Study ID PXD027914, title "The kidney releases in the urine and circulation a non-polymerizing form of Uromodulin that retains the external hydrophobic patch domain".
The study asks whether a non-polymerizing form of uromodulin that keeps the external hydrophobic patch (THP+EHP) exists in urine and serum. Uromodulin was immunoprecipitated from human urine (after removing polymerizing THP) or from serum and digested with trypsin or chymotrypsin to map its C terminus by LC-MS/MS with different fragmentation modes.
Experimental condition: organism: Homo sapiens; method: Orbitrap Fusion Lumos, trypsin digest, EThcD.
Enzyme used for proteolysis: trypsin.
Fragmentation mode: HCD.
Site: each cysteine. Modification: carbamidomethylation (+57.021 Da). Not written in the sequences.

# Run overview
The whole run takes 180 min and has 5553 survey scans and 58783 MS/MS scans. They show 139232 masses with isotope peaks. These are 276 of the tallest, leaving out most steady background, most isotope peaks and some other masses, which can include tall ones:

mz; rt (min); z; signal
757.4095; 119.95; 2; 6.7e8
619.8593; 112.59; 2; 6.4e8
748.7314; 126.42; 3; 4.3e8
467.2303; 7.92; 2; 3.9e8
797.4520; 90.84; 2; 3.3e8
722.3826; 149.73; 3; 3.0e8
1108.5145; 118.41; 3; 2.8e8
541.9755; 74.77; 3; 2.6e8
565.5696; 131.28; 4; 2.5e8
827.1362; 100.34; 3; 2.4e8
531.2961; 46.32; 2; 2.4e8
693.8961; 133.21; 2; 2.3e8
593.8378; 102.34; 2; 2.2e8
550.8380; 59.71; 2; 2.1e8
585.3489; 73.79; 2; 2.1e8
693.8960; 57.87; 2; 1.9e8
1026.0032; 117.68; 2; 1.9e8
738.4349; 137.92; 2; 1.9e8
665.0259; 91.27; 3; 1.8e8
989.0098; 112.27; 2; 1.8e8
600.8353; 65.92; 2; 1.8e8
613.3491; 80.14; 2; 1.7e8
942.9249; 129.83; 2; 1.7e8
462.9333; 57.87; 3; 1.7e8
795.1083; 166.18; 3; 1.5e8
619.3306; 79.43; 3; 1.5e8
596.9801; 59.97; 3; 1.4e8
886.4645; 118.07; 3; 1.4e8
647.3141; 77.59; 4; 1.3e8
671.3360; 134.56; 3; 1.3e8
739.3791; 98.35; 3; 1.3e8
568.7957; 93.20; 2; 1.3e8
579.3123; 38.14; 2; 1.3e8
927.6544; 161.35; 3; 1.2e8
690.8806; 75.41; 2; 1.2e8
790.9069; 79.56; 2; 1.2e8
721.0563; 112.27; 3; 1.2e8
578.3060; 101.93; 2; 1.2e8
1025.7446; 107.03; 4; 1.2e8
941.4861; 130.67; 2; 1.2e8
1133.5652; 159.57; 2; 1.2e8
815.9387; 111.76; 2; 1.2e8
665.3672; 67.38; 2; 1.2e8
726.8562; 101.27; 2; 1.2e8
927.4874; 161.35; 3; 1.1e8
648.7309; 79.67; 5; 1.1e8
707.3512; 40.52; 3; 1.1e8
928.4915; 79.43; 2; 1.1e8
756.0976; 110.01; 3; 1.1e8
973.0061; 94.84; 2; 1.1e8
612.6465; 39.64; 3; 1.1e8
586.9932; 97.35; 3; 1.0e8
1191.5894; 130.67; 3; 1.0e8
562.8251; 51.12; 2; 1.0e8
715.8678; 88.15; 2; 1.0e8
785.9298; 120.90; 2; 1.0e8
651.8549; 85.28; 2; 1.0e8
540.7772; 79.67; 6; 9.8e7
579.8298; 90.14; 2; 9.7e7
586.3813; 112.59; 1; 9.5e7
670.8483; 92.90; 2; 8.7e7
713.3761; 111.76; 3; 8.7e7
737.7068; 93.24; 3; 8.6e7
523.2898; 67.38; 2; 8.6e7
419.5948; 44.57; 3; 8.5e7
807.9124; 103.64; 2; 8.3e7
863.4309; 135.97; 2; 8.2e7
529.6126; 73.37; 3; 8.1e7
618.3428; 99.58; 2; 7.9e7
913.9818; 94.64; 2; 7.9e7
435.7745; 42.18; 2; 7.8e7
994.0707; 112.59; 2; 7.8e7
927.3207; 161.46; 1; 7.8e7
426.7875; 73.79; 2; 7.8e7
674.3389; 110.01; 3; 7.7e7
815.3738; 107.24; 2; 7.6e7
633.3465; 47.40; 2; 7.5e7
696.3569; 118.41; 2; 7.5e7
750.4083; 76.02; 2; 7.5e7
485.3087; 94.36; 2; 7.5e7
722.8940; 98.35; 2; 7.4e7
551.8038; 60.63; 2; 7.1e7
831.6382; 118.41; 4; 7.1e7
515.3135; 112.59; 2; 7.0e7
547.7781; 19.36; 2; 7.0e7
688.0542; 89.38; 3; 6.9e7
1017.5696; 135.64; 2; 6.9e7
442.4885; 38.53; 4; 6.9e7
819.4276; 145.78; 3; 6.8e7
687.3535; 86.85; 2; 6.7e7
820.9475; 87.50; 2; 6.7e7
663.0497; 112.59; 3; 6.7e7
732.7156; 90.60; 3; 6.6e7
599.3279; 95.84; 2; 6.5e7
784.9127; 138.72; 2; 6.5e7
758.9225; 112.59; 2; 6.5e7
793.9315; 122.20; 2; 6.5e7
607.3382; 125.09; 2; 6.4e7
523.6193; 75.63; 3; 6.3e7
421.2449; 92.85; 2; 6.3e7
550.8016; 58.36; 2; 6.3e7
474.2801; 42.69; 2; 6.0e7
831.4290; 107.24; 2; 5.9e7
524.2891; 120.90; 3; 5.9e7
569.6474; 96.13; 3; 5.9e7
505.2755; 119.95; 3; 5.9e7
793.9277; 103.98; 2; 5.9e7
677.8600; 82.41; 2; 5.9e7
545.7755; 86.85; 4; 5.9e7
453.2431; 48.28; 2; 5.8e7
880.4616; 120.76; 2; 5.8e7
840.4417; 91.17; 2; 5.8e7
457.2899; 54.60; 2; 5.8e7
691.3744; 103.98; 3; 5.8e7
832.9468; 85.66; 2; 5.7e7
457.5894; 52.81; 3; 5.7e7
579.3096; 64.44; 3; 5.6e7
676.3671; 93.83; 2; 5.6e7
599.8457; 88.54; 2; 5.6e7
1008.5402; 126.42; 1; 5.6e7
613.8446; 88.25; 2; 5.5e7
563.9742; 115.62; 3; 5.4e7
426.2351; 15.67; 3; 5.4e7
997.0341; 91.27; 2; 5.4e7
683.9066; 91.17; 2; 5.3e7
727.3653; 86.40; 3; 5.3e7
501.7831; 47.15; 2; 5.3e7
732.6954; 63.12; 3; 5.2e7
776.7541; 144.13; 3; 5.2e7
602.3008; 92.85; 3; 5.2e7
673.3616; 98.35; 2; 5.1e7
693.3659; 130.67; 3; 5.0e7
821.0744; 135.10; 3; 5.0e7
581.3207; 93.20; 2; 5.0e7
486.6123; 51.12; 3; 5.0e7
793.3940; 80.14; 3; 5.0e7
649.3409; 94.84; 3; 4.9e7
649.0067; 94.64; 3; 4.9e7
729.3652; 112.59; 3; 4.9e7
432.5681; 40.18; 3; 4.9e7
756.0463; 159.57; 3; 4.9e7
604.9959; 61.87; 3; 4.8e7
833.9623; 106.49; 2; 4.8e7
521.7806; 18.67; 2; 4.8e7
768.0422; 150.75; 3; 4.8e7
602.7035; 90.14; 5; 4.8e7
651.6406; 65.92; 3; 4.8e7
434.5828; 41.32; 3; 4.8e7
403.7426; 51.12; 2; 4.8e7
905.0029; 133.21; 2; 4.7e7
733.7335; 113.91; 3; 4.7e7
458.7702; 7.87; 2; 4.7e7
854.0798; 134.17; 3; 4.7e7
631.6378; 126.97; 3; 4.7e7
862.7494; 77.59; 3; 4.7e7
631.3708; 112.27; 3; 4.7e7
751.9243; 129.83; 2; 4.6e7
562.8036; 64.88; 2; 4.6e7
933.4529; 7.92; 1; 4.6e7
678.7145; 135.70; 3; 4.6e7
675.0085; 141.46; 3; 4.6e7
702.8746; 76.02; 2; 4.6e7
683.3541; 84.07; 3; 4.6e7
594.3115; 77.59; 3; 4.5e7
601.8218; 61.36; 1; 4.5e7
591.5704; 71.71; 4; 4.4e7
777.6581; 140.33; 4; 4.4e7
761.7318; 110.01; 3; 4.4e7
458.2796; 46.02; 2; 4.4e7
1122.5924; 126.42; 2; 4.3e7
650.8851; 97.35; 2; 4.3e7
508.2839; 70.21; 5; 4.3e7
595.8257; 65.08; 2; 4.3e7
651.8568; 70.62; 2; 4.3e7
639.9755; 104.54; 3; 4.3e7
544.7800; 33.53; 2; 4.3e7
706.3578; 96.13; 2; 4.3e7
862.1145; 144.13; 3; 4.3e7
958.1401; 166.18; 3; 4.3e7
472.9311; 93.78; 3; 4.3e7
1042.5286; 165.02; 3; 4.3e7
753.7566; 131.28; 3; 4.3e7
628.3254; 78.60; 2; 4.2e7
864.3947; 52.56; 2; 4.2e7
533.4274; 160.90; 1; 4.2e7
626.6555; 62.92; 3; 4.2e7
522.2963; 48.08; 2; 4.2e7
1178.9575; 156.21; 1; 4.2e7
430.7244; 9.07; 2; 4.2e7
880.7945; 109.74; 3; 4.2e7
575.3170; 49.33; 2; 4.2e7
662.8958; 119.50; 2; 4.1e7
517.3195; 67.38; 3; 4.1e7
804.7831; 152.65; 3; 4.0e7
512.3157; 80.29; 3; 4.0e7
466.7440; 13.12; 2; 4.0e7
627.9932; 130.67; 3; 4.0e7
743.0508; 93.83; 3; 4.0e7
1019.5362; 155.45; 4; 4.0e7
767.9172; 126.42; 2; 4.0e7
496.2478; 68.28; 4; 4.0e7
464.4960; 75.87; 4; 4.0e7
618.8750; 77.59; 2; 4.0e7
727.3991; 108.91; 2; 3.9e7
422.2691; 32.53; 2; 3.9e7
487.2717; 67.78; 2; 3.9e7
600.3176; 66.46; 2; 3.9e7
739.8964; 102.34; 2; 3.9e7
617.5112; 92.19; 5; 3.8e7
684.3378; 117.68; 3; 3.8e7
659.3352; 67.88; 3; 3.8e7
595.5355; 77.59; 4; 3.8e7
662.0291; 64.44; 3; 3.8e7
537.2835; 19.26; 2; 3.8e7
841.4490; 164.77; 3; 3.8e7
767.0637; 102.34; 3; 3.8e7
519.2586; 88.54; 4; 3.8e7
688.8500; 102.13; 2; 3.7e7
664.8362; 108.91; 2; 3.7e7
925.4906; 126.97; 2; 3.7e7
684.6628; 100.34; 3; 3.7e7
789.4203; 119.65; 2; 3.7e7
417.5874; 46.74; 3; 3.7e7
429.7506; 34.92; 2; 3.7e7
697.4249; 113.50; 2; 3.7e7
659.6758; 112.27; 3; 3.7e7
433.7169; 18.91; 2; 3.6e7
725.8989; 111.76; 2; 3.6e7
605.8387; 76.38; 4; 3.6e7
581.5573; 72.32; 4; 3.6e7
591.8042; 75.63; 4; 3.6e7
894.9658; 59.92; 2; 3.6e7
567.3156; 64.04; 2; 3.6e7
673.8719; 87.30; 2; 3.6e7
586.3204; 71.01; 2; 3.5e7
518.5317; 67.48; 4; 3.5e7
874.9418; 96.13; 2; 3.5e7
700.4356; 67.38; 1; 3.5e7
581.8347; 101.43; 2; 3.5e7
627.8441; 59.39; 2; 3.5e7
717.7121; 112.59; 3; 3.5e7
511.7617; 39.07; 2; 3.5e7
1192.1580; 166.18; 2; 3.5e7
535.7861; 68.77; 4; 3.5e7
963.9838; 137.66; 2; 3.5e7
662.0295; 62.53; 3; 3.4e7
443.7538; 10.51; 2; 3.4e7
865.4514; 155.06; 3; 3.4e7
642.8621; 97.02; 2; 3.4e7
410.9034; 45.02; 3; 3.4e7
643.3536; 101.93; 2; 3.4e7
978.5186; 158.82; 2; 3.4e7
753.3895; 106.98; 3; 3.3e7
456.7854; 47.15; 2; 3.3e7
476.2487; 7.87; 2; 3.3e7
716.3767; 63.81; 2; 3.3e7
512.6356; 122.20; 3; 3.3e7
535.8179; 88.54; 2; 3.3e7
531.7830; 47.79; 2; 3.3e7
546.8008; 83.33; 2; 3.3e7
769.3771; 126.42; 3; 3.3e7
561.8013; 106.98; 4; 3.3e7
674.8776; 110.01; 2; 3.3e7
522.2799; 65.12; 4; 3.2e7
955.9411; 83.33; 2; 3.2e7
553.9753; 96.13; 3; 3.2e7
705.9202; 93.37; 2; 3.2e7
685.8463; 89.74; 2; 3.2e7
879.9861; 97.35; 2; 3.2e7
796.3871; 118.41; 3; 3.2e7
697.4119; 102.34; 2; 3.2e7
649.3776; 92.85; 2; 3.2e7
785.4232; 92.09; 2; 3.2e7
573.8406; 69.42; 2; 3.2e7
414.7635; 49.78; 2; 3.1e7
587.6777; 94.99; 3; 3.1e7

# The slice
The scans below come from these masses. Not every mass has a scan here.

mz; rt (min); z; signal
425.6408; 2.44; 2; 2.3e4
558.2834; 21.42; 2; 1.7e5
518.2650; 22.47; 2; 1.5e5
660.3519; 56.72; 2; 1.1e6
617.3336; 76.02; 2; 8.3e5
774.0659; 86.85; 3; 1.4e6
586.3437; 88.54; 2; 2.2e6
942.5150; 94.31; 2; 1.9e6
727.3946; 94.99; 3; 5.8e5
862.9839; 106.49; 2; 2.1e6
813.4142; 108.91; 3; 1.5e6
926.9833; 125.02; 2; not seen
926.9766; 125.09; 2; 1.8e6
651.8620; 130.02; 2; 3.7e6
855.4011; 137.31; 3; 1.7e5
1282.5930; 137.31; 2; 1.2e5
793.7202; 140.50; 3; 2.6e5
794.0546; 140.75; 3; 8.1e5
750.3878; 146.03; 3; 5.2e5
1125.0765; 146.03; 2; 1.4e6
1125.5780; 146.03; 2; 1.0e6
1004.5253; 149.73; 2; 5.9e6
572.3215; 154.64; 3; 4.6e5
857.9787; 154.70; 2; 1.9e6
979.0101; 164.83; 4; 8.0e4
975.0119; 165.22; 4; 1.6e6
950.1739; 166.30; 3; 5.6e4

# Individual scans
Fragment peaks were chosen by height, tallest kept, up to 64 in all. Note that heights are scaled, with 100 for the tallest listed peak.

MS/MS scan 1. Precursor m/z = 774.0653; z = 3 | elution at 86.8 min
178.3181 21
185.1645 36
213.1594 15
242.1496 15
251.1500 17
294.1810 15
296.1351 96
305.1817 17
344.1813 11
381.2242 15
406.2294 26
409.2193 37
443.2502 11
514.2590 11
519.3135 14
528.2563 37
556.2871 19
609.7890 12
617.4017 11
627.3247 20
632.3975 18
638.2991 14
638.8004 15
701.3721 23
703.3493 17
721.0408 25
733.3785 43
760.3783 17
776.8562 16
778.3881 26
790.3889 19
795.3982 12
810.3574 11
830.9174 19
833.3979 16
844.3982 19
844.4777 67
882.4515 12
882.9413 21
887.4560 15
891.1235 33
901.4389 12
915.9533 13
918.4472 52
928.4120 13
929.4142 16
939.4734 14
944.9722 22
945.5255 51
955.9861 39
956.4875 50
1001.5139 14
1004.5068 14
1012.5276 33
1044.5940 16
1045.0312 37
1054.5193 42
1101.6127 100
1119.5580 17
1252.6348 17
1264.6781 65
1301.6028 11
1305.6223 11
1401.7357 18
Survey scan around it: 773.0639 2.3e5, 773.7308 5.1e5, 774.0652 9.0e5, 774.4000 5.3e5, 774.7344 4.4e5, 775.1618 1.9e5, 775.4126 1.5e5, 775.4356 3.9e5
Matched peaks:
y3 305.18
y4 406.23
y5 519.31
y6 632.40
y8 844.48
y9 945.53
y10 1044.59
y11 1101.61
y12 1264.68
y13 1401.74
y13++ 701.37
y16++ 882.45
y17++ 955.99
y18++ 1012.53
y19+++ 721.04
b3 296.14
b4 409.22
b5 556.29
b6 627.32
b7 790.39
b8 918.45
b9++ 528.26
b10++ 609.79
b11++ 638.30
b15++ 844.40
a4 381.22
int(HL) 251.15
int(DILT) 443.25
b11++ iso1 638.80
y17++ iso1 956.49
Putative peptide: TGHLFAYQHYGVTPDILTSAK picked at isotope +1
Match probability: 0.90

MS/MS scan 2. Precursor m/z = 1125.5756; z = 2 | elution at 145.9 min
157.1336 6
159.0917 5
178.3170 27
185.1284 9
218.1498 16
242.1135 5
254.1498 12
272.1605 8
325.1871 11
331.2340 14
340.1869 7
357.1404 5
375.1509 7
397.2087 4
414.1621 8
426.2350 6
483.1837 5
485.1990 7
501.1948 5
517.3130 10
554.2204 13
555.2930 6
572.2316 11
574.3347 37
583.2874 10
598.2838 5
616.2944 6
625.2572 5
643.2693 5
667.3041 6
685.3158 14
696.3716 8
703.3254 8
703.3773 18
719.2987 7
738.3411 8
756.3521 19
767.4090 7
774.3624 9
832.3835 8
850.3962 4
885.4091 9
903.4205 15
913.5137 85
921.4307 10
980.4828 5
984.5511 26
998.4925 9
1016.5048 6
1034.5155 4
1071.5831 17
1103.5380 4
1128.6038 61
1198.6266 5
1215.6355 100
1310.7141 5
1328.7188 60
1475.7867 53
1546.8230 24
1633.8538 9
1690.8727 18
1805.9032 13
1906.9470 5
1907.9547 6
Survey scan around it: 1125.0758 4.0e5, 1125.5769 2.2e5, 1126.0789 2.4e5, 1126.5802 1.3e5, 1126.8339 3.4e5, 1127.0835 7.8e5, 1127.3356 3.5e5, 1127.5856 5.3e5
Matched peaks:
y2 218.15
y3 331.23
y4 517.31
y5 574.33
y6 703.38
y8 913.51
y9 984.55
y10 1071.58
y11 1128.60
y12 1215.64
y13 1328.72
y14 1475.79
y15 1546.82
y16 1633.85
y17 1690.87
y18 1805.90
y19 1906.95
b2 185.13
b3 272.16
b7 616.29
b8 703.33
b9 774.36
b10 921.43
b11 1034.52
y13-H2O 1310.71
b3-H2O 254.15
b4-H2O 325.19
b5-H2O 426.24
b7-H2O 598.28
b8-H2O 685.32
b9-H2O 756.35
b10-H2O 903.42
b11-H2O 1016.50
b12-H2O 1103.54
a2 157.13
int(PLE) 340.19
int(SATD) 375.15
int(PLEG) 397.21
int(PLEGW) 583.29
int(PLEGWI) 696.37
W immonium 159.09
y19 iso1 1907.95
Putative peptide: ALSATDGSAFLSGSAPLEGWIAK picked at isotope +1
Match probability: 0.99

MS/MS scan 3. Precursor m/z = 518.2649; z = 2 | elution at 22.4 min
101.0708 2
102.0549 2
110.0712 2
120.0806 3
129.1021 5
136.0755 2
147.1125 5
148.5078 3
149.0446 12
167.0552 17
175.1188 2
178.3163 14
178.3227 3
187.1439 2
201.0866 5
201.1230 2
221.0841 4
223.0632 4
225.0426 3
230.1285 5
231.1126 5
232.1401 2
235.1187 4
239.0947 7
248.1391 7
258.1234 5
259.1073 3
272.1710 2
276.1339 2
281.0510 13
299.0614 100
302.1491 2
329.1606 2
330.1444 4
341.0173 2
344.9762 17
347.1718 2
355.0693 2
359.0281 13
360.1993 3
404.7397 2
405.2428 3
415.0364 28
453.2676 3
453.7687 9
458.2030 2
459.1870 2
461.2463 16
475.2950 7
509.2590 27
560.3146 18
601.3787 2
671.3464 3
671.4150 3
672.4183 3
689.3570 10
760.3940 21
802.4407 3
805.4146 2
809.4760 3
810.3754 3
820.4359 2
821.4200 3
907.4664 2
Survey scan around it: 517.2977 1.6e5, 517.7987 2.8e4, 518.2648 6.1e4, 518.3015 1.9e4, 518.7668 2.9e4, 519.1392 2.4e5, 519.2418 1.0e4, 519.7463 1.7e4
Matched peaks:
y1 175.12
y2 232.14
y3 360.20
y4 461.25
y5 560.31
y6 689.36
y7 760.39
y8 907.47
b2 276.13
b3 347.17
y6-H2O 671.35
b2-H2O 258.12
b2-NH3 259.11
b3-H2O 329.16
b3-NH3 330.14
b4-H2O 458.20
b4-NH3 459.19
a1 101.07
a2 248.14
p-H2O++ 509.26
E immonium 102.05
F immonium 120.08
Putative peptide: QFAEVTQGR
Match probability: 0.99

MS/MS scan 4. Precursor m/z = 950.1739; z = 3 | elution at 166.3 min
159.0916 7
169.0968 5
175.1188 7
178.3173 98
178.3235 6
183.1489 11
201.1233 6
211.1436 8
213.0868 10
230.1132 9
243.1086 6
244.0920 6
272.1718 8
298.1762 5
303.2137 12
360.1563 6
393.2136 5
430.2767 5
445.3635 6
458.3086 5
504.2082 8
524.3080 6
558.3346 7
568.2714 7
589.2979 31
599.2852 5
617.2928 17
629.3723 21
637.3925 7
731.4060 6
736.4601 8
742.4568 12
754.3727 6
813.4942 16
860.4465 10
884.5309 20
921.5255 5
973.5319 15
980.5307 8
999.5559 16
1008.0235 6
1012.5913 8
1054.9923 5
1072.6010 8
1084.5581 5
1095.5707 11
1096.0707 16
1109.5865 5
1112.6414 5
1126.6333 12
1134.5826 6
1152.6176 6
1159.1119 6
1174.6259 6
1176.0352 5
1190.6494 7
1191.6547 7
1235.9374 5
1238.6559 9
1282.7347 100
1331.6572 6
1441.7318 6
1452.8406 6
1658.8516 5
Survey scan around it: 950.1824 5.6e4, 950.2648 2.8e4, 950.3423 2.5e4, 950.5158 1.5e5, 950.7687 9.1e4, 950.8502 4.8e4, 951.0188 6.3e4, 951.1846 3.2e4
Matched peaks:
y1 175.12
y4 430.28
y5 558.33
y6 629.37
y7 742.46
y8 813.49
y9 884.53
y10 1012.59
y11 1126.63
y14 1441.73
b5 524.31
b6 637.39
b7 736.46
b9 980.53
b11 1152.62
y12-NH3 1238.66
b4-H2O 393.21
Putative peptide: EAPILLVDEATAALDAENQAAIAQALAR
Match probability: 0.99

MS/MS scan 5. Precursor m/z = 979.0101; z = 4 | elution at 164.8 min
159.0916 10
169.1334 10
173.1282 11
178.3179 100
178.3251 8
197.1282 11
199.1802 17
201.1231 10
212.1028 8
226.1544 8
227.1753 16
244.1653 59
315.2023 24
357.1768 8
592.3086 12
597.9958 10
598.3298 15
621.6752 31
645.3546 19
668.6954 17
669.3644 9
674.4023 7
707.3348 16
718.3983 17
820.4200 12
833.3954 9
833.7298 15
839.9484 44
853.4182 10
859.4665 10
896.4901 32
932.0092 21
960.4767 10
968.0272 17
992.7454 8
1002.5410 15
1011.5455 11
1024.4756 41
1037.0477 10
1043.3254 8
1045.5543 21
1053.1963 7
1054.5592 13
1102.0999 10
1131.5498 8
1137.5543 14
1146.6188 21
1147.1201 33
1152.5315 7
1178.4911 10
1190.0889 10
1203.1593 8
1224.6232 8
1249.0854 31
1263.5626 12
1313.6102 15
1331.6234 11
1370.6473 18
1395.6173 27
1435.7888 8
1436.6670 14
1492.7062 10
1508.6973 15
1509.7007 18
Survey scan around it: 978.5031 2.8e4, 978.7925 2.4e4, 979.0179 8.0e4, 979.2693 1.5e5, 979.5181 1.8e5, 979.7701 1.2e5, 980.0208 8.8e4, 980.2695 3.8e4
Matched peaks:
y2 244.17
y3 315.20
y5 592.31
y6 707.33
y7 820.42
y9 1024.48
y10 1152.53
y12 1395.62
y13 1508.70
b2 227.18
b13 1435.79
b13++ 718.40
b15++ 839.95
b16++ 896.49
b16+++ 598.00
b17++ 932.01
b17+++ 621.68
b18+++ 645.35
b20++ 1054.56
b22++ 1146.62
b23++ 1203.16
y2-H2O 226.15
y9-CH4SO 960.48
y11-NH3 1263.56
y12-CH4SO 1331.62
b20-H2O++ 1045.55
b21-H2O++ 1102.10
a2 199.18
int(SL-CO) 173.13
int(SL) 201.12
int(LDQ) 357.18
W immonium 159.09
b16+++ iso1 598.33
b22++ iso1 1147.12
y13 iso1 1509.70
Putative peptide: LLAEKDRPQADVVWGLAASSLAILDQQGM(+15.99)LDNYAPK
Match probability: 0.90

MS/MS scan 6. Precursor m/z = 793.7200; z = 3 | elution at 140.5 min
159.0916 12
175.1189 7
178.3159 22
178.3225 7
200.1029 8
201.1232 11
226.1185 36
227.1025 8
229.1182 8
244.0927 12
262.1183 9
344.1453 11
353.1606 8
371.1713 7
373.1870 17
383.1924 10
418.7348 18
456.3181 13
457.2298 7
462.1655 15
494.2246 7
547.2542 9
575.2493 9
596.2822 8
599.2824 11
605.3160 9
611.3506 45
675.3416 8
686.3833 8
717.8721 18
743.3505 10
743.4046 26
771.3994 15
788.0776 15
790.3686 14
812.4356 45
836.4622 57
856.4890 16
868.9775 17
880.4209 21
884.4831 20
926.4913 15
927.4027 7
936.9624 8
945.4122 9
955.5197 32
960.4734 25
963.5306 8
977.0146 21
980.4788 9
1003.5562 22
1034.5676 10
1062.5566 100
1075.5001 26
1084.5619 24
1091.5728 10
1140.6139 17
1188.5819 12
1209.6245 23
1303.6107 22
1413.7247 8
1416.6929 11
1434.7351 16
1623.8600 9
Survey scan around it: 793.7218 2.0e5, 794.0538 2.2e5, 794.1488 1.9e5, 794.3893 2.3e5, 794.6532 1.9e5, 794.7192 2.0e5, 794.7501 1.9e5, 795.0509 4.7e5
Matched peaks:
y1 175.12
y5 611.35
y7 836.46
y7++ 418.73
y9 1062.56
y10 1209.62
y10++ 605.32
y12 1434.74
y12++ 717.87
b4 462.17
b5 575.25
b8 945.41
b8-H2O 927.40
a5 547.25
int(PSW-H2O) 353.16
int(PSW) 371.17
int(PQF) 373.19
int(PSWPQ) 596.28
int(PQFPE) 599.28
int(PSWPQF) 743.35
W immonium 159.09
Putative peptide: SMQDLPSWPQFPEPQPPLER
Match probability: 0.90
Probably mixed in: GVITREDLAEQSIDDLLDIDGIDEDRAGK, 4+, precursor 793.65. Ions: y6 675.34, b7 771.40, y7 790.37, b8 884.48, b9 955.52, y9 960.47, y10 1075.50, b10 1084.56, y11 1188.58, y12 1303.61, y13 1416.69

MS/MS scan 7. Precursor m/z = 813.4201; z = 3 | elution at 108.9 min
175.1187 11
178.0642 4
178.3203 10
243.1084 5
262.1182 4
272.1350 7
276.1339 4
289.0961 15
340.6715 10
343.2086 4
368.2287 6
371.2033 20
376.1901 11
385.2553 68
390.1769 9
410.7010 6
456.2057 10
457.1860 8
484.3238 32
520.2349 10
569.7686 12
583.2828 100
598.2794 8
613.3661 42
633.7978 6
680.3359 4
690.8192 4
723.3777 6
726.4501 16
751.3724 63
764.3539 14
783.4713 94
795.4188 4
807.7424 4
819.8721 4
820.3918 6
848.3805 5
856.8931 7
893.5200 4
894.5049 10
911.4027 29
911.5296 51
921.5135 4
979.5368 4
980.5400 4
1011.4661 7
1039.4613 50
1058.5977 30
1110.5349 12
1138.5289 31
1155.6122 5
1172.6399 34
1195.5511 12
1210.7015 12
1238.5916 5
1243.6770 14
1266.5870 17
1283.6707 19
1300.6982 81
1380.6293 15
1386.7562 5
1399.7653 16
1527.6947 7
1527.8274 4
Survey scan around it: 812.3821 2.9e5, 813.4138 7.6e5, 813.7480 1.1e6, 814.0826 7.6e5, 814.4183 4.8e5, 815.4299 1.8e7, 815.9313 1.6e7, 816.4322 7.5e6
Matched peaks:
y1 175.12
y3 385.26
y4 484.32
y5 613.37
y6 726.45
y7 783.47
y8 911.53
y9 1058.60
y10 1172.64
y11 1243.68
y12 1300.70
y13 1399.77
y14 1527.83
b2 272.14
b3 371.20
b5 583.28
b6 680.34
b6++ 340.67
b7 751.37
b7++ 376.19
b8 911.40
b8++ 456.21
b9 1039.46
b9++ 520.23
b10 1138.53
b10++ 569.77
b11 1195.55
b11++ 598.28
b12 1266.59
b12++ 633.80
b13 1380.63
b13++ 690.82
b14 1527.69
b14++ 764.35
b16++ 856.89
y3-NH3 368.23
y8-H2O 893.52
y8-NH3 894.50
y10-NH3 1155.61
y12-NH3 1283.67
b15-NH3++ 819.87
b16-NH3++ 848.38
a3 343.21
a7 723.38
a9 1011.47
a10 1110.53
a12 1238.59
p-NH3+++ 807.74
int(GAN) 243.11
int(NF) 262.12
int(FQ) 276.13
int(CQ) 289.10
int(NFQ) 390.18
int(PACQ) 457.19
Putative peptide: RDVPDPACQVGANFQGIEVPLR
Match probability: 0.90

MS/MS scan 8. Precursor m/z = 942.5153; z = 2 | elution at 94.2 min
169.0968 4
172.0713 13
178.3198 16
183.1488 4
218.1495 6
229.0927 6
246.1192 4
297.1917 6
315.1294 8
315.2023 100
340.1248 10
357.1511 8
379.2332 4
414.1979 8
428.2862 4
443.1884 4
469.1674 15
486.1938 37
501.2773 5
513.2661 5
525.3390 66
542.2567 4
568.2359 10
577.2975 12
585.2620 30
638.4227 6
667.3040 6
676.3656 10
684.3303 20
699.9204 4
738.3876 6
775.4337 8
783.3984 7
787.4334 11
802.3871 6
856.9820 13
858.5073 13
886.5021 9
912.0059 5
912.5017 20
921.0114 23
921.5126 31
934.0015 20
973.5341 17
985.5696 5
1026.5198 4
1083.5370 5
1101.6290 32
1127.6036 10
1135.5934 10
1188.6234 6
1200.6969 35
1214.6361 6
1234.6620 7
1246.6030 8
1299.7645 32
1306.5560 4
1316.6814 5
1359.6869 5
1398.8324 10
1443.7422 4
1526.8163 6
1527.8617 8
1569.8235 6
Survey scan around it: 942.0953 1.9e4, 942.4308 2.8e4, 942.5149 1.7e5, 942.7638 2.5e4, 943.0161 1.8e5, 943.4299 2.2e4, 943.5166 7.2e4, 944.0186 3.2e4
Matched peaks:
y2 218.15
y3 315.20
y4 428.29
y5 525.34
y6 638.42
y8 858.51
y9 973.53
y10 1101.63
y11 1200.70
y12 1299.76
y13 1398.83
y13++ 699.92
y16++ 856.98
b1 172.07
b2 229.09
b3 357.15
b4 486.19
b5 585.26
b6 684.33
b7 783.40
b9 1026.52
b10 1083.54
b11 1246.60
b12 1359.69
b14 1569.82
y3-H2O 297.19
b3-NH3 340.12
b4-NH3 469.17
b5-NH3 568.24
b6-NH3 667.30
p-NH3++ 934.00
int(PA) 169.10
int(GQE) 315.13
int(PLPA) 379.23
int(GQEV) 414.20
Putative peptide: (+43.01)-QGQEVVVKDGYIPLPAK
Match probability: 0.90

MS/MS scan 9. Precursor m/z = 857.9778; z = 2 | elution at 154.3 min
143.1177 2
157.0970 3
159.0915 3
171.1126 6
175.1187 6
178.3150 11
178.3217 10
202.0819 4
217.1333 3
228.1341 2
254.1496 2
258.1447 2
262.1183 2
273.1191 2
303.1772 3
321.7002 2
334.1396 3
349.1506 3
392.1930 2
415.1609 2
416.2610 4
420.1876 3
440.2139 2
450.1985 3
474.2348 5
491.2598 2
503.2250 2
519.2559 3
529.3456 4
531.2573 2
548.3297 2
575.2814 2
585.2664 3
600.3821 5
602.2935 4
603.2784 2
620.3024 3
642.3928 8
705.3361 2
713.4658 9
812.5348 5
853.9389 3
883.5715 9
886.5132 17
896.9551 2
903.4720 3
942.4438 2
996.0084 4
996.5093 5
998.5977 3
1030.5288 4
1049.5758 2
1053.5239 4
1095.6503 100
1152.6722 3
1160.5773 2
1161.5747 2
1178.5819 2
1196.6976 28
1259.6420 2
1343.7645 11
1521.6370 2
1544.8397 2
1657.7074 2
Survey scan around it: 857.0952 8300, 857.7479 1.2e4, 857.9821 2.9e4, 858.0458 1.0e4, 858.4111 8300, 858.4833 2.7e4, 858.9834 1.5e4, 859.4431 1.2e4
Matched peaks:
y1 175.12
y2 303.18
y3 416.26
y4 529.35
y5 600.38
y6 713.47
y7 812.53
y8 883.57
y9 998.60
y10 1095.65
y10++ 548.33
y11 1196.70
y12 1343.76
y14 1544.84
b2 171.11
b3 258.14
b5 519.26
b6 620.30
b6-H2O 602.29
b6-NH3 603.28
a2 143.12
a5 491.26
int(SN) 202.08
int(NF) 262.12
int(ASN) 273.12
int(SNF) 349.15
int(ASNF) 420.19
int(SNFT) 450.20
Putative peptide: VASNFTPDAVLALLQR
Match probability: 0.99

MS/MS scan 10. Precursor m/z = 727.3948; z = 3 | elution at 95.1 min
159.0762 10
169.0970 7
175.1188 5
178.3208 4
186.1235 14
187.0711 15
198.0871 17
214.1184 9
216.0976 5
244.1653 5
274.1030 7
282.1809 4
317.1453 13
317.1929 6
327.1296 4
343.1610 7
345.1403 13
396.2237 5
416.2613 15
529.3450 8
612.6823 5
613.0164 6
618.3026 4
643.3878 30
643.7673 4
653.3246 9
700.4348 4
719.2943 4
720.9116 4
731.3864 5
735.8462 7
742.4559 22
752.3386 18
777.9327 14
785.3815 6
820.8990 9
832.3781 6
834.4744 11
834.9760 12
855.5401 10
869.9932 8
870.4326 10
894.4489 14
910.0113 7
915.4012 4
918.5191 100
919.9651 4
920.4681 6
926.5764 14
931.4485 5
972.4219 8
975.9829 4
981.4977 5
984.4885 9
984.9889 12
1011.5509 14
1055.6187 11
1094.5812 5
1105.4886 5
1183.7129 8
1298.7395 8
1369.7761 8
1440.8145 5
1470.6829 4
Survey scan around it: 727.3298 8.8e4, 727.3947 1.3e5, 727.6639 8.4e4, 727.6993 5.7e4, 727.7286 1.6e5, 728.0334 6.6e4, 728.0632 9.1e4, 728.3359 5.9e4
Matched peaks:
y1 175.12
y3 317.19
y4 416.26
y5 529.35
y6 643.39
y7 742.46
y8 855.54
y9 926.58
y10 1055.62
y11 1183.71
y12 1298.74
y13 1369.78
y14 1440.81
y14++ 720.91
y15++ 777.93
y16++ 834.47
y17++ 869.99
y18++ 918.52
y20++ 1011.55
b2 159.08
b3 216.10
b4 345.14
y18-NH3++ 910.01
b3-H2O 198.09
b4-H2O 327.13
a4 317.15
int(PA) 169.10
int(VN-CO) 186.12
int(GE) 187.07
int(VN) 214.12
int(SGE) 274.10
int(PAL) 282.18
int(PALN) 396.22
y16++ iso1 834.98
Putative peptide: ASGEPALNAADKEALVNIVAAR
Match probability: 0.99

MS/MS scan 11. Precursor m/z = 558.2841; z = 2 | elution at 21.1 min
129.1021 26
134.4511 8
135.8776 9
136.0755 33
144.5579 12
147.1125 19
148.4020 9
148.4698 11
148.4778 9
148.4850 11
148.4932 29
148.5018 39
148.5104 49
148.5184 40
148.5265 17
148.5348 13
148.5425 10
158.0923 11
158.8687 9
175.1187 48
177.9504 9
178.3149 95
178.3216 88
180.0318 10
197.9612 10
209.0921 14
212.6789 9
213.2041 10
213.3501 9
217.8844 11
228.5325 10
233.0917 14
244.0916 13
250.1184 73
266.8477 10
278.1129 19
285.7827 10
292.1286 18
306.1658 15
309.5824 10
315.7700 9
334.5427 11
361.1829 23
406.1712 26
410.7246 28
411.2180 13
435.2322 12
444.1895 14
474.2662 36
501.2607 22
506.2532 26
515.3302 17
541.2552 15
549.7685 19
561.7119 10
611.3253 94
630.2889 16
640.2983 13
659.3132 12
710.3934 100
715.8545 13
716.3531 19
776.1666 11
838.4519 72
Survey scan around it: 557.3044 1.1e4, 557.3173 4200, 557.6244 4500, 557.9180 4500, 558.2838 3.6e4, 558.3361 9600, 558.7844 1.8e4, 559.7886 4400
Matched peaks:
y1 175.12
y3 361.18
y4 474.27
y5 611.33
y5++ 306.17
y6 710.39
y7 838.45
y8++ 501.26
b2 278.11
b3 406.17
y1-NH3 158.09
y7-H2O++ 410.72
y7-NH3++ 411.22
a2 250.12
p-NH3++ 549.77
int(YQ) 292.13
Y immonium 136.08
Putative peptide: NYQVHLADR
Match probability: 0.99

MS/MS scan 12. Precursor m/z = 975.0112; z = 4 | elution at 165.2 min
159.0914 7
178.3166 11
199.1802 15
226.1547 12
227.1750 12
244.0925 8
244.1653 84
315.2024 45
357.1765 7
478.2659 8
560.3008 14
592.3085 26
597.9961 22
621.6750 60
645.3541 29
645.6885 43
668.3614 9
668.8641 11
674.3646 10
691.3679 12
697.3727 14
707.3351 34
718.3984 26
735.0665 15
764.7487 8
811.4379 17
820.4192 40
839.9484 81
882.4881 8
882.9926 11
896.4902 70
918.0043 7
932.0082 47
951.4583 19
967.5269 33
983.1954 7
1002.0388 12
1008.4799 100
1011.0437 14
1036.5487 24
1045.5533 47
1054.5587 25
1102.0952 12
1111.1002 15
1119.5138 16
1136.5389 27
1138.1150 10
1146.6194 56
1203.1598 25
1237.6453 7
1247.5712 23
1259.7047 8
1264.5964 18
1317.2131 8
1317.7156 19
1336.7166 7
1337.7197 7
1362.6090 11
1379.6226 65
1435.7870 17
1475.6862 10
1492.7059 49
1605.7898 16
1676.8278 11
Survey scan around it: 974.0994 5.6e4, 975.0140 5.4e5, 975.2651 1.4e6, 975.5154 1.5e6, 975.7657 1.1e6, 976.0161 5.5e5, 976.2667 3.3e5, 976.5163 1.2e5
Against scan 5, the neutral mass is about 16.00 Da lighter. Recurring here: scan 5's b20++, b22++, b23++, y2, y3, y5, y6 and y7. Moved by the same mass: that scan's y9 to 1008.48, y10 to 1136.54, y12 to 1379.62, y13 to 1492.71.
Matched peaks:
y2 244.17
y3 315.20
y4 478.27
y5 592.31
y6 707.34
y7 820.42
y8 951.46
y9 1008.48
y10 1136.54
y11 1264.60
y12 1379.62
y13 1492.71
y14 1605.79
y15 1676.83
b2 227.18
b11 1237.65
b12 1336.72
b12++ 668.86
b13 1435.79
b13++ 718.40
b14++ 811.44
b15++ 839.95
b15+++ 560.30
b16++ 896.49
b16+++ 598.00
b17++ 932.01
b17+++ 621.68
b18++ 967.53
b18+++ 645.35
b19++ 1011.04
b19+++ 674.36
b20++ 1054.56
b21++ 1111.10
b22++ 1146.62
b22+++ 764.75
b23++ 1203.16
b24++ 1259.70
b25++ 1317.21
y2-H2O 226.15
y10-NH3 1119.51
y11-NH3 1247.57
y12-NH3 1362.61
y13-NH3 1475.69
b19-H2O++ 1002.04
b20-H2O++ 1045.55
b21-H2O++ 1102.10
b22-NH3++ 1138.12
a2 199.18
int(DQ) 244.09
int(LDQ) 357.18
W immonium 159.09
b18+++ iso1 645.69
b25++ iso1 1317.72
b12 iso1 1337.72
Putative peptide: LLAEKDRPQADVVWGLAASSLAILDQQGMLDNYAPK
Match probability: 0.99

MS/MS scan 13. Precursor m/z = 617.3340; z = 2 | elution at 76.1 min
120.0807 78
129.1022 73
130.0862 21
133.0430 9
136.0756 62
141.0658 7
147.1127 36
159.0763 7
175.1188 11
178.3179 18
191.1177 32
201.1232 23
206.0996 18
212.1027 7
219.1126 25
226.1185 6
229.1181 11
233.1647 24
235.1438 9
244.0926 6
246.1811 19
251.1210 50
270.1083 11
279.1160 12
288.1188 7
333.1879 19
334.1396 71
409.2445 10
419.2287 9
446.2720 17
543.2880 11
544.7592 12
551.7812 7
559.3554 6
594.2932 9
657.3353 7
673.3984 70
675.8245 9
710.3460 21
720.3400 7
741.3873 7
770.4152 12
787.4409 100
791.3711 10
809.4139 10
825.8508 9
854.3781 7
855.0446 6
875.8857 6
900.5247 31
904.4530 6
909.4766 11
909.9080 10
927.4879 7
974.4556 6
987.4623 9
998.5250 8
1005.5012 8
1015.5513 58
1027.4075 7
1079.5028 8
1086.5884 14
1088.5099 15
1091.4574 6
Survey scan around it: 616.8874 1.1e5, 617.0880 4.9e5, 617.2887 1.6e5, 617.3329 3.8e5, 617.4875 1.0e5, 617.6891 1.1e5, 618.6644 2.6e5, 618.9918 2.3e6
Matched peaks:
y1 175.12
y3 333.19
y4 446.27
y5 559.36
y7 673.40
y8 787.44
y9 900.52
y10 1015.55
y11 1086.59
b2 219.11
b3 334.14
y8-NH3 770.42
y10-NH3 998.53
a2 191.12
int(AS-H2O) 141.07
int(AS) 159.08
int(DL-CO) 201.12
int(DL) 229.12
F immonium 120.08
Putative peptide: FADLNGGLIASR
Match probability: 0.99

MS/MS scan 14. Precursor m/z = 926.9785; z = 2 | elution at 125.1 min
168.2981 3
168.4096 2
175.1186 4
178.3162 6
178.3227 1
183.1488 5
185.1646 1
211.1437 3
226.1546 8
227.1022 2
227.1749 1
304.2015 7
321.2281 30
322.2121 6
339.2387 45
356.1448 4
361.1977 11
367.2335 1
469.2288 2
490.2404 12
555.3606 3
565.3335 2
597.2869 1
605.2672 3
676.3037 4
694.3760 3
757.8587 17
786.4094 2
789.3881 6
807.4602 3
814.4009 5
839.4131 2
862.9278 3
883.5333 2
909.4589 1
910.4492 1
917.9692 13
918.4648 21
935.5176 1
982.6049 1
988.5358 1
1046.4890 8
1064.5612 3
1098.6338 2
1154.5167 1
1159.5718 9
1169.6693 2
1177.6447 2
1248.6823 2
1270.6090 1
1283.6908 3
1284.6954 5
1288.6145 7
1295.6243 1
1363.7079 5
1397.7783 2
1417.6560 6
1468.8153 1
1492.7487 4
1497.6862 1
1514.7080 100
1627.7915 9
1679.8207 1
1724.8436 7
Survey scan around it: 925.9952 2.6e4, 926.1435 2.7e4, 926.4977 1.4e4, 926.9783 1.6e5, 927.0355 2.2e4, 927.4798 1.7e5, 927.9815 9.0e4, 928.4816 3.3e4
Matched peaks:
y1 175.12
y2 361.20
y3 490.24
y4 605.27
y5 676.30
y6 789.39
y8 1046.49
y9 1159.57
y10 1288.61
y11 1417.66
y12 1514.71
y12++ 757.86
y13 1627.79
y13++ 814.40
y14 1724.84
y14++ 862.93
b2 226.15
b3 339.24
b5 565.33
b6 694.38
b7 807.46
b8 935.52
b9 1064.56
b10 1177.64
b11 1248.68
b12 1363.71
b13 1492.75
y10-H2O 1270.61
y12-NH3 1497.69
b3-H2O 321.23
b3-NH3 322.21
p-H2O++ 917.97
p-NH3++ 918.46
int(PI-CO) 183.15
int(PI) 211.14
int(PE) 227.10
int(PEE) 356.14
int(IPEE) 469.23
int(PEELQ) 597.29
Putative peptide: KPIPEELQELADEWR
Match probability: 0.99

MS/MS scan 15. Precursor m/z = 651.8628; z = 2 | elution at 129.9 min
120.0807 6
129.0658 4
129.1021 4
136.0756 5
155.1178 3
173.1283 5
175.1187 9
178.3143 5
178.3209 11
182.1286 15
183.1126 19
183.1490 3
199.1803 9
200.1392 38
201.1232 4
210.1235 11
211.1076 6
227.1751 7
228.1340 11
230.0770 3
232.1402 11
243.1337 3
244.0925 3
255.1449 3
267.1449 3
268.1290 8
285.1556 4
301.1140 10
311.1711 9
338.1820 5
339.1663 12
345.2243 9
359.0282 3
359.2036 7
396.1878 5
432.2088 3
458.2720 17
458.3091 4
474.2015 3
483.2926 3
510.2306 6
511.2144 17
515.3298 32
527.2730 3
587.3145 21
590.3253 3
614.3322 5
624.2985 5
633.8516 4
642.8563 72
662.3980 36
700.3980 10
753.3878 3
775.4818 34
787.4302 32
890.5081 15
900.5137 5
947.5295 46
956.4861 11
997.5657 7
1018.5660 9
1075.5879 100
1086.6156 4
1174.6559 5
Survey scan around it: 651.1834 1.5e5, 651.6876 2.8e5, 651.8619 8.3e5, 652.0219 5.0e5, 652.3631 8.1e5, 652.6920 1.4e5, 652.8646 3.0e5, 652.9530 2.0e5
Matched peaks:
y1 175.12
y2 232.14
y3 345.22
y4 458.31
y5 515.33
y6 662.40
y7 775.48
y8 890.51
y9 947.53
y10 1018.57
y11 1075.59
y12 1174.66
b2 228.13
b3 285.16
b2-H2O 210.12
b2-NH3 211.11
b3-H2O 267.14
b3-NH3 268.13
b4-H2O 338.18
b4-NH3 339.17
b5-NH3 396.19
b6-H2O 510.23
b6-NH3 511.21
b7-NH3 624.30
a2 200.14
p-H2O++ 642.86
int(GA) 129.07
int(LL-CO) 199.18
int(LL) 227.18
int(AGD) 244.09
int(GAGD) 301.11
F immonium 120.08
Putative peptide: QVGAGDLFGLLGR
Match probability: 0.99

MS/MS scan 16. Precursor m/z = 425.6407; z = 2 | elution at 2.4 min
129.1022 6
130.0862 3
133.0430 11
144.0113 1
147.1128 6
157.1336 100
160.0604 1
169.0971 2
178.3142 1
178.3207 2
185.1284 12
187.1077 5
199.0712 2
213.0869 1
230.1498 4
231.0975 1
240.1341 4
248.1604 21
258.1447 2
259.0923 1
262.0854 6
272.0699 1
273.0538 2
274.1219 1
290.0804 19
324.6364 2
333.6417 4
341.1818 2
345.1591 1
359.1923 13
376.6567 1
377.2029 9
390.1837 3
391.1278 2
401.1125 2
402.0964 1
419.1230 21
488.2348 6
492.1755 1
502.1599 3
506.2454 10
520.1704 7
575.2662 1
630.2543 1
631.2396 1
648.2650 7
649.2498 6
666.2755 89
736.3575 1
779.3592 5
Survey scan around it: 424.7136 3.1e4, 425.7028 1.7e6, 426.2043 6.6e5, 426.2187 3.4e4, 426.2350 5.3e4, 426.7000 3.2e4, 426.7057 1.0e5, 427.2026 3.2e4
Matched peaks: no ion series assigned
Putative peptide: unidentified
A peptide near this m/z would explain some peaks: AICEETK, 2+, precursor 425.70. Ions: y1 147.11, b2 185.13, y2 248.16, b3 345.16, y3 377.20, y4 506.25, y5 666.28, y6 779.36

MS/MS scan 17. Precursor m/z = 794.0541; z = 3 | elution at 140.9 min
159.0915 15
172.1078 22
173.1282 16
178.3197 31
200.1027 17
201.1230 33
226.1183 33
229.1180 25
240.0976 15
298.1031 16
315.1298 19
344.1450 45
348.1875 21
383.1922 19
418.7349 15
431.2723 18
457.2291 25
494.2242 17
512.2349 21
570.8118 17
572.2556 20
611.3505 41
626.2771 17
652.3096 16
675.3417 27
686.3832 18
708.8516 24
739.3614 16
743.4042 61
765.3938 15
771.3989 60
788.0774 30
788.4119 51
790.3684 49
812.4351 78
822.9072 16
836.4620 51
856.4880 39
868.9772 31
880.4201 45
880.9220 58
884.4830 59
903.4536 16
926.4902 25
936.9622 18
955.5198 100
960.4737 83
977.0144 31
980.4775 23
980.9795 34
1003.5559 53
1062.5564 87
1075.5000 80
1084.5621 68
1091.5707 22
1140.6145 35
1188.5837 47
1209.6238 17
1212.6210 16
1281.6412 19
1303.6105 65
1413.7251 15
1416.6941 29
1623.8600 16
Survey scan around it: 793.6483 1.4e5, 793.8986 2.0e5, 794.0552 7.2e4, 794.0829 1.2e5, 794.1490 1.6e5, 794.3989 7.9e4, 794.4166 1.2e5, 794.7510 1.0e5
Matched peaks:
y5 611.35
y7 836.46
y7++ 418.73
y9 1062.56
y10 1209.62
W immonium 159.09
Putative peptide: SMQDLPSWPQFPEPQPPLER picked at isotope +1
Match probability: 0.60
Also possible: something unlisted, 0.40

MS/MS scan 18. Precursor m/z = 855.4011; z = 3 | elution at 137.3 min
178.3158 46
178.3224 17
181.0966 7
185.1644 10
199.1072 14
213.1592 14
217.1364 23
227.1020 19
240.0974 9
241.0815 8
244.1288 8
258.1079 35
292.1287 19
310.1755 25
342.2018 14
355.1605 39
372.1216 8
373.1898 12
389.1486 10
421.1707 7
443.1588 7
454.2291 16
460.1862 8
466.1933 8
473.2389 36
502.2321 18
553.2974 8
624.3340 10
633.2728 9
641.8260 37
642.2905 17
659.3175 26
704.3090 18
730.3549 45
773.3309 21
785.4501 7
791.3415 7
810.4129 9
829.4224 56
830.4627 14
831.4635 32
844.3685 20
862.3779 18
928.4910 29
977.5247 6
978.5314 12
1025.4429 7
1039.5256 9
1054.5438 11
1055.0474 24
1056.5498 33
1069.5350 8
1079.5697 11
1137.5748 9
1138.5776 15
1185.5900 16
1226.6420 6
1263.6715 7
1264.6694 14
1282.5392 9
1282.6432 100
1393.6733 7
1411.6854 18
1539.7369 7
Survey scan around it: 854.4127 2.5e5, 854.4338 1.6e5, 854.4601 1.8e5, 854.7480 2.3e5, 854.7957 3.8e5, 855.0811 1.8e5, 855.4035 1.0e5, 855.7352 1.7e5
Matched peaks:
y2 310.18
y3 473.24
y4 659.32
y5 730.35
y6 829.42
y7 928.49
y8 1056.55
y9 1185.59
y10 1282.64
y10++ 641.83
y11 1411.69
y12 1539.74
b3 373.19
b4 502.23
b5 633.27
b6 704.31
b7 791.34
b8 862.38
b9 1025.44
b11 1282.54
y4-NH3 642.29
y8-NH3 1039.53
y11-H2O 1393.67
b7-H2O 773.33
b8-H2O 844.37
a2 217.14
int(EP-CO) 199.11
int(EP) 227.10
int(QE-H2O) 240.10
int(QE) 258.11
int(YQ) 292.13
int(QEP) 355.16
int(QEM) 389.15
int(YQE) 421.17
int(PEQV) 454.23
int(QEMA) 460.19
int(PEQVV) 553.30
int(PEQVVA) 624.33
Putative peptide: MIQEMASAYQEPEQVVAWYYK
Match probability: 0.99

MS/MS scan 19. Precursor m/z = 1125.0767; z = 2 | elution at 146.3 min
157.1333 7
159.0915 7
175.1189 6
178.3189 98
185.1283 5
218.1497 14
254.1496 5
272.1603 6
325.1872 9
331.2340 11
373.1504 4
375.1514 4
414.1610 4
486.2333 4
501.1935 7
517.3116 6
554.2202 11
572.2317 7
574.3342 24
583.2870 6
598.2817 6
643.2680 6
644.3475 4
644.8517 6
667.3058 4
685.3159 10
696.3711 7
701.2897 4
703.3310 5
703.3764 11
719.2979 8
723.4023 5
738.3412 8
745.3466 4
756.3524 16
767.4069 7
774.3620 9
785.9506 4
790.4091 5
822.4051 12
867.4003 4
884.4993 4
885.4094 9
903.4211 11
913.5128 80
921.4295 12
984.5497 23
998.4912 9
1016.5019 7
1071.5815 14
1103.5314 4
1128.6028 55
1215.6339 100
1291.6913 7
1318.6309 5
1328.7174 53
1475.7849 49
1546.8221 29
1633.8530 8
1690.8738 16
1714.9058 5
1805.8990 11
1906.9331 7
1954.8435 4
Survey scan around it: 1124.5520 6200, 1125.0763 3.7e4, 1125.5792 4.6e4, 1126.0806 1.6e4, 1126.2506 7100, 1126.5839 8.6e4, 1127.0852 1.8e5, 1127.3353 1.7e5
Matched peaks:
y2 218.15
y3 331.23
y4 517.31
y5 574.33
y6 703.38
y8 913.51
y9 984.55
y10 1071.58
y11 1128.60
y12 1215.63
y13 1328.72
y14 1475.78
y15 1546.82
y16 1633.85
y17 1690.87
y18 1805.90
b2 185.13
b3 272.16
b8 703.33
b9 774.36
b10 921.43
b3-H2O 254.15
b4-H2O 325.19
b7-H2O 598.28
b8-H2O 685.32
b9-H2O 756.35
b10-H2O 903.42
b11-H2O 1016.50
b12-H2O 1103.53
b15-H2O 1318.63
a2 157.13
int(EGW) 373.15
int(SATD) 375.15
int(LEGW) 486.23
int(PLEGW) 583.29
int(PLEGWI) 696.37
W immonium 159.09
Putative peptide: ALSATDGSAFLSGSAPLEGWIAK
Match probability: 0.99

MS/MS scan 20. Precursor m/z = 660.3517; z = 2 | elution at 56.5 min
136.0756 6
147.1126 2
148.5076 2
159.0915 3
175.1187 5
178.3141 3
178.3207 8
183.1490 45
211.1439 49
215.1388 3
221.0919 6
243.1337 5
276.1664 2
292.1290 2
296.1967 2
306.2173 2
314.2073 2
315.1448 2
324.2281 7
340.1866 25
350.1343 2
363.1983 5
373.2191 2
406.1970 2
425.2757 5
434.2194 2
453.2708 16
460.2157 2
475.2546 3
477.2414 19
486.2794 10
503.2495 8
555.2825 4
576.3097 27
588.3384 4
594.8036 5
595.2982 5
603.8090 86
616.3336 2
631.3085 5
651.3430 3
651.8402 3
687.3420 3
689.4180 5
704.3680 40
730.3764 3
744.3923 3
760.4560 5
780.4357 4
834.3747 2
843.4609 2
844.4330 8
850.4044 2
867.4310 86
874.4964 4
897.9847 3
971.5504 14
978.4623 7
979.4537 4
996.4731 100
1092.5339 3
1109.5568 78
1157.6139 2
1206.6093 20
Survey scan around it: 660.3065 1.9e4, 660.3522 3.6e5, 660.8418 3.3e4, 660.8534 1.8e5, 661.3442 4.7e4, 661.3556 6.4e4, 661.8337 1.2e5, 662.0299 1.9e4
Matched peaks:
y1 175.12
y2 276.17
y3 363.20
y4 477.24
y5 576.31
y6 704.37
y7 867.43
y7++ 434.22
y8 996.47
y9 1109.56
y9++ 555.28
y10 1206.61
y10++ 603.81
b2 211.14
b3 324.23
b4 453.27
b5 616.33
b6 744.39
b7 843.46
y4-NH3 460.22
y6-NH3 687.34
y7-NH3 850.40
y8-H2O 978.46
y8-NH3 979.45
y9-NH3 1092.53
y10-H2O++ 594.80
y10-NH3++ 595.30
b3-H2O 306.22
a2 183.15
a4 425.28
a5 588.34
p-H2O++ 651.34
p-NH3++ 651.84
int(LE-CO) 215.14
int(LE) 243.13
int(YQ) 292.13
int(PLE) 340.19
int(LEY) 406.20
int(PLEY) 503.25
int(PLEYQ) 631.31
int(PLEYQV) 730.38
Y immonium 136.08
Putative peptide: LPLEYQVNSTR
Match probability: 0.99

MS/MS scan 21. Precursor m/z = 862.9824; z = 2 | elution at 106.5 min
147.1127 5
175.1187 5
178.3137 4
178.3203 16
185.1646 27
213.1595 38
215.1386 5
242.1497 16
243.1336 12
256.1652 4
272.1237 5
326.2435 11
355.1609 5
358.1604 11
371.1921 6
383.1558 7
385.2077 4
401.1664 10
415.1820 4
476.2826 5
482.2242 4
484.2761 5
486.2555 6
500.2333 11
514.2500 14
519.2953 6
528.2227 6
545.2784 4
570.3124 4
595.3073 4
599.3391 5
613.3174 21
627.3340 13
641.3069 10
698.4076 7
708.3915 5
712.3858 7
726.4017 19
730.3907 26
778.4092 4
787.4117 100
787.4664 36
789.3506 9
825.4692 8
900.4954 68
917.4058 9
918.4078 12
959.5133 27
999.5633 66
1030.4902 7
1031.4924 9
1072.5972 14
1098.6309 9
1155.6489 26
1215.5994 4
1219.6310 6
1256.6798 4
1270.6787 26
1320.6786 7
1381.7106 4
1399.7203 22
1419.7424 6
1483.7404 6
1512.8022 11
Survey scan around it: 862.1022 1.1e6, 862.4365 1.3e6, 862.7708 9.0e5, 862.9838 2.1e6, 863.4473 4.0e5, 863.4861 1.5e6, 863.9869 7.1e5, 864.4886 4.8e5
Matched peaks:
y1 147.11
y4 519.30
y6 730.39
y7 787.41
y8 900.50
y9 999.56
y10 1098.63
y11 1155.65
y12 1270.68
y13 1399.72
y14 1512.80
b2 213.16
b3 326.24
b5 570.31
b6 627.33
b7 726.40
b8 825.47
y13-H2O 1381.71
b7-H2O 708.39
a2 185.16
a6 599.34
a7 698.41
int(GVV) 256.17
int(DGV) 272.12
int(IED) 358.16
int(DGVV) 371.19
int(EDGV) 401.17
int(IEDG) 415.18
Putative peptide: VIIEDGVVIGPNCVIK
Match probability: 0.99
Probably mixed in: LETANRELEASLNLLQEDQNAGR, 3+, precursor 862.11. Ions: y1 175.12, b2 243.13, y5 545.28, y7 789.35, y8 917.41, y9 1030.49

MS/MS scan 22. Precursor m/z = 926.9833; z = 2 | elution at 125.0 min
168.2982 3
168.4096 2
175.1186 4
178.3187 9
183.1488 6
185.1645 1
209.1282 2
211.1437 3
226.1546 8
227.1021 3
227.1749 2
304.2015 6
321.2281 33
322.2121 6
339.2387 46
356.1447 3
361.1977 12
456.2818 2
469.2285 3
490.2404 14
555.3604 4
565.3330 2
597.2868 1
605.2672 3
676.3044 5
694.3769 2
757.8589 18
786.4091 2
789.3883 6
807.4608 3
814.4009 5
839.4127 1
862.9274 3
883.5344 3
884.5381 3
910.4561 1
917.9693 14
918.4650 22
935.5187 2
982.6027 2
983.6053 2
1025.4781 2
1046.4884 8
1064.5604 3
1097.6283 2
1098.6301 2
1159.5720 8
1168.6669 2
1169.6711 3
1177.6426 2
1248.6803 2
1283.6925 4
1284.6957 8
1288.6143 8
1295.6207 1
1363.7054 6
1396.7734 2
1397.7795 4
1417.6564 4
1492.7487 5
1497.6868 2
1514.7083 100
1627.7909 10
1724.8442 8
The same precursor as scan 14 and at about the same time. Recurring here: that scan's y10, y11, y12, y12++, y13, y13++, y14 and y14++.
Matched peaks:
y1 175.12
y2 361.20
y3 490.24
y4 605.27
y5 676.30
y6 789.39
y8 1046.49
y9 1159.57
y10 1288.61
y11 1417.66
y12 1514.71
y12++ 757.86
y13 1627.79
y13++ 814.40
y14 1724.84
y14++ 862.93
b2 226.15
b3 339.24
b5 565.33
b6 694.38
b7 807.46
b8 935.52
b9 1064.56
b10 1177.64
b11 1248.68
b12 1363.71
b13 1492.75
y12-NH3 1497.69
b2-NH3 209.13
b3-H2O 321.23
b3-NH3 322.21
p-H2O++ 917.97
p-NH3++ 918.47
int(PI-CO) 183.15
int(PI) 211.14
int(PE) 227.10
int(PEE) 356.14
int(IPEE) 469.23
int(PEELQ) 597.29
Putative peptide: KPIPEELQELADEWR
Match probability: 0.90

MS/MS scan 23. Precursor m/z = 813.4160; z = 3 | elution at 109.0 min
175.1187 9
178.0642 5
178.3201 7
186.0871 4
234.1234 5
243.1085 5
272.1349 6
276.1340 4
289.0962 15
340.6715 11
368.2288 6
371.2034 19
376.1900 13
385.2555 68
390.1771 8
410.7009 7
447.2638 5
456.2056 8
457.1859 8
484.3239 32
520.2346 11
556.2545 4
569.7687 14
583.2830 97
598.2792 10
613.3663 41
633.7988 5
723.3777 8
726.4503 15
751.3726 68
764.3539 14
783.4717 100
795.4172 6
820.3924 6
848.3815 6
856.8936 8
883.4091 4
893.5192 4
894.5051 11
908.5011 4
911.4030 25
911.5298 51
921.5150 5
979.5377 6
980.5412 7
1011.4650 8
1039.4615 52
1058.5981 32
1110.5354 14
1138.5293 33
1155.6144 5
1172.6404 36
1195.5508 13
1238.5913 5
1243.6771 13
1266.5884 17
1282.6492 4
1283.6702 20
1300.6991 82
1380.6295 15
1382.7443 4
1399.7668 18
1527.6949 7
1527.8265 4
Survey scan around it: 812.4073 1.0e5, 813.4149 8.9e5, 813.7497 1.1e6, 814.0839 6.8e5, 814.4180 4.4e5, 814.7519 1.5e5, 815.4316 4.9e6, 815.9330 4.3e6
Same precursor as scan 7 and at about the same time. Shared peaks include scan 7's y7, y8, y9, y10, y11, y12, y13 and y14.
Matched peaks:
y1 175.12
y3 385.26
y4 484.32
y5 613.37
y6 726.45
y7 783.47
y8 911.53
y9 1058.60
y10 1172.64
y11 1243.68
y12 1300.70
y13 1399.77
y14 1527.83
b2 272.13
b3 371.20
b5 583.28
b6++ 340.67
b7 751.37
b7++ 376.19
b8 911.40
b8++ 456.21
b9 1039.46
b9++ 520.23
b10 1138.53
b10++ 569.77
b11 1195.55
b11++ 598.28
b12 1266.59
b12++ 633.80
b13 1380.63
b14 1527.69
b14++ 764.35
b16++ 856.89
y3-NH3 368.23
y8-H2O 893.52
y8-NH3 894.51
y8-H2O++ 447.26
y10-NH3 1155.61
y12-NH3 1283.67
y13-NH3 1382.74
b16-NH3++ 848.38
a7 723.38
a8 883.41
a9 1011.47
a10 1110.54
a12 1238.59
int(AN) 186.09
int(GAN) 243.11
int(FQ) 276.13
int(CQ) 289.10
int(NFQ) 390.18
int(PACQ) 457.19
int(PACQV) 556.25
Putative peptide: RDVPDPACQVGANFQGIEVPLR
Match probability: 0.99

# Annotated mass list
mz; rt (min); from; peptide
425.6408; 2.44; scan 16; not assigned
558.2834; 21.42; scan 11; NYQVHLADR
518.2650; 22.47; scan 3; QFAEVTQGR
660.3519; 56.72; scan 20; LPLEYQVNSTR
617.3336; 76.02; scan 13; FADLNGGLIASR
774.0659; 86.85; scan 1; TGHLFAYQHYGVTPDILTSAK picked at isotope +1
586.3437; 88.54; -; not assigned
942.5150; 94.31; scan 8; (+43.01)-QGQEVVVKDGYIPLPAK
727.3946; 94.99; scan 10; ASGEPALNAADKEALVNIVAAR
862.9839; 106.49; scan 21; VIIEDGVVIGPNCVIK
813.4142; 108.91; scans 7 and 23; RDVPDPACQVGANFQGIEVPLR
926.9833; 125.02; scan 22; KPIPEELQELADEWR
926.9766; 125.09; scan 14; KPIPEELQELADEWR
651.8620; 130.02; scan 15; QVGAGDLFGLLGR
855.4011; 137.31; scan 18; MIQEMASAYQEPEQVVAWYYK
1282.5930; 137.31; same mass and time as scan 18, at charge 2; MIQEMASAYQEPEQVVAWYYK
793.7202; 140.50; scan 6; SMQDLPSWPQFPEPQPPLER
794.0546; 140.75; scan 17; SMQDLPSWPQFPEPQPPLER picked at isotope +1 (uncertain)
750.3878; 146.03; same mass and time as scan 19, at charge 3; ALSATDGSAFLSGSAPLEGWIAK
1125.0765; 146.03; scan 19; ALSATDGSAFLSGSAPLEGWIAK
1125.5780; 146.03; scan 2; ALSATDGSAFLSGSAPLEGWIAK picked at isotope +1
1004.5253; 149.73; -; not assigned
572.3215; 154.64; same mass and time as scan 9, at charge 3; VASNFTPDAVLALLQR
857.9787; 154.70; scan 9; VASNFTPDAVLALLQR
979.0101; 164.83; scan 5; LLAEKDRPQADVVWGLAASSLAILDQQGM(+15.99)LDNYAPK
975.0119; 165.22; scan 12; LLAEKDRPQADVVWGLAASSLAILDQQGMLDNYAPK
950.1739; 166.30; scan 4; EAPILLVDEATAALDAENQAAIAQALAR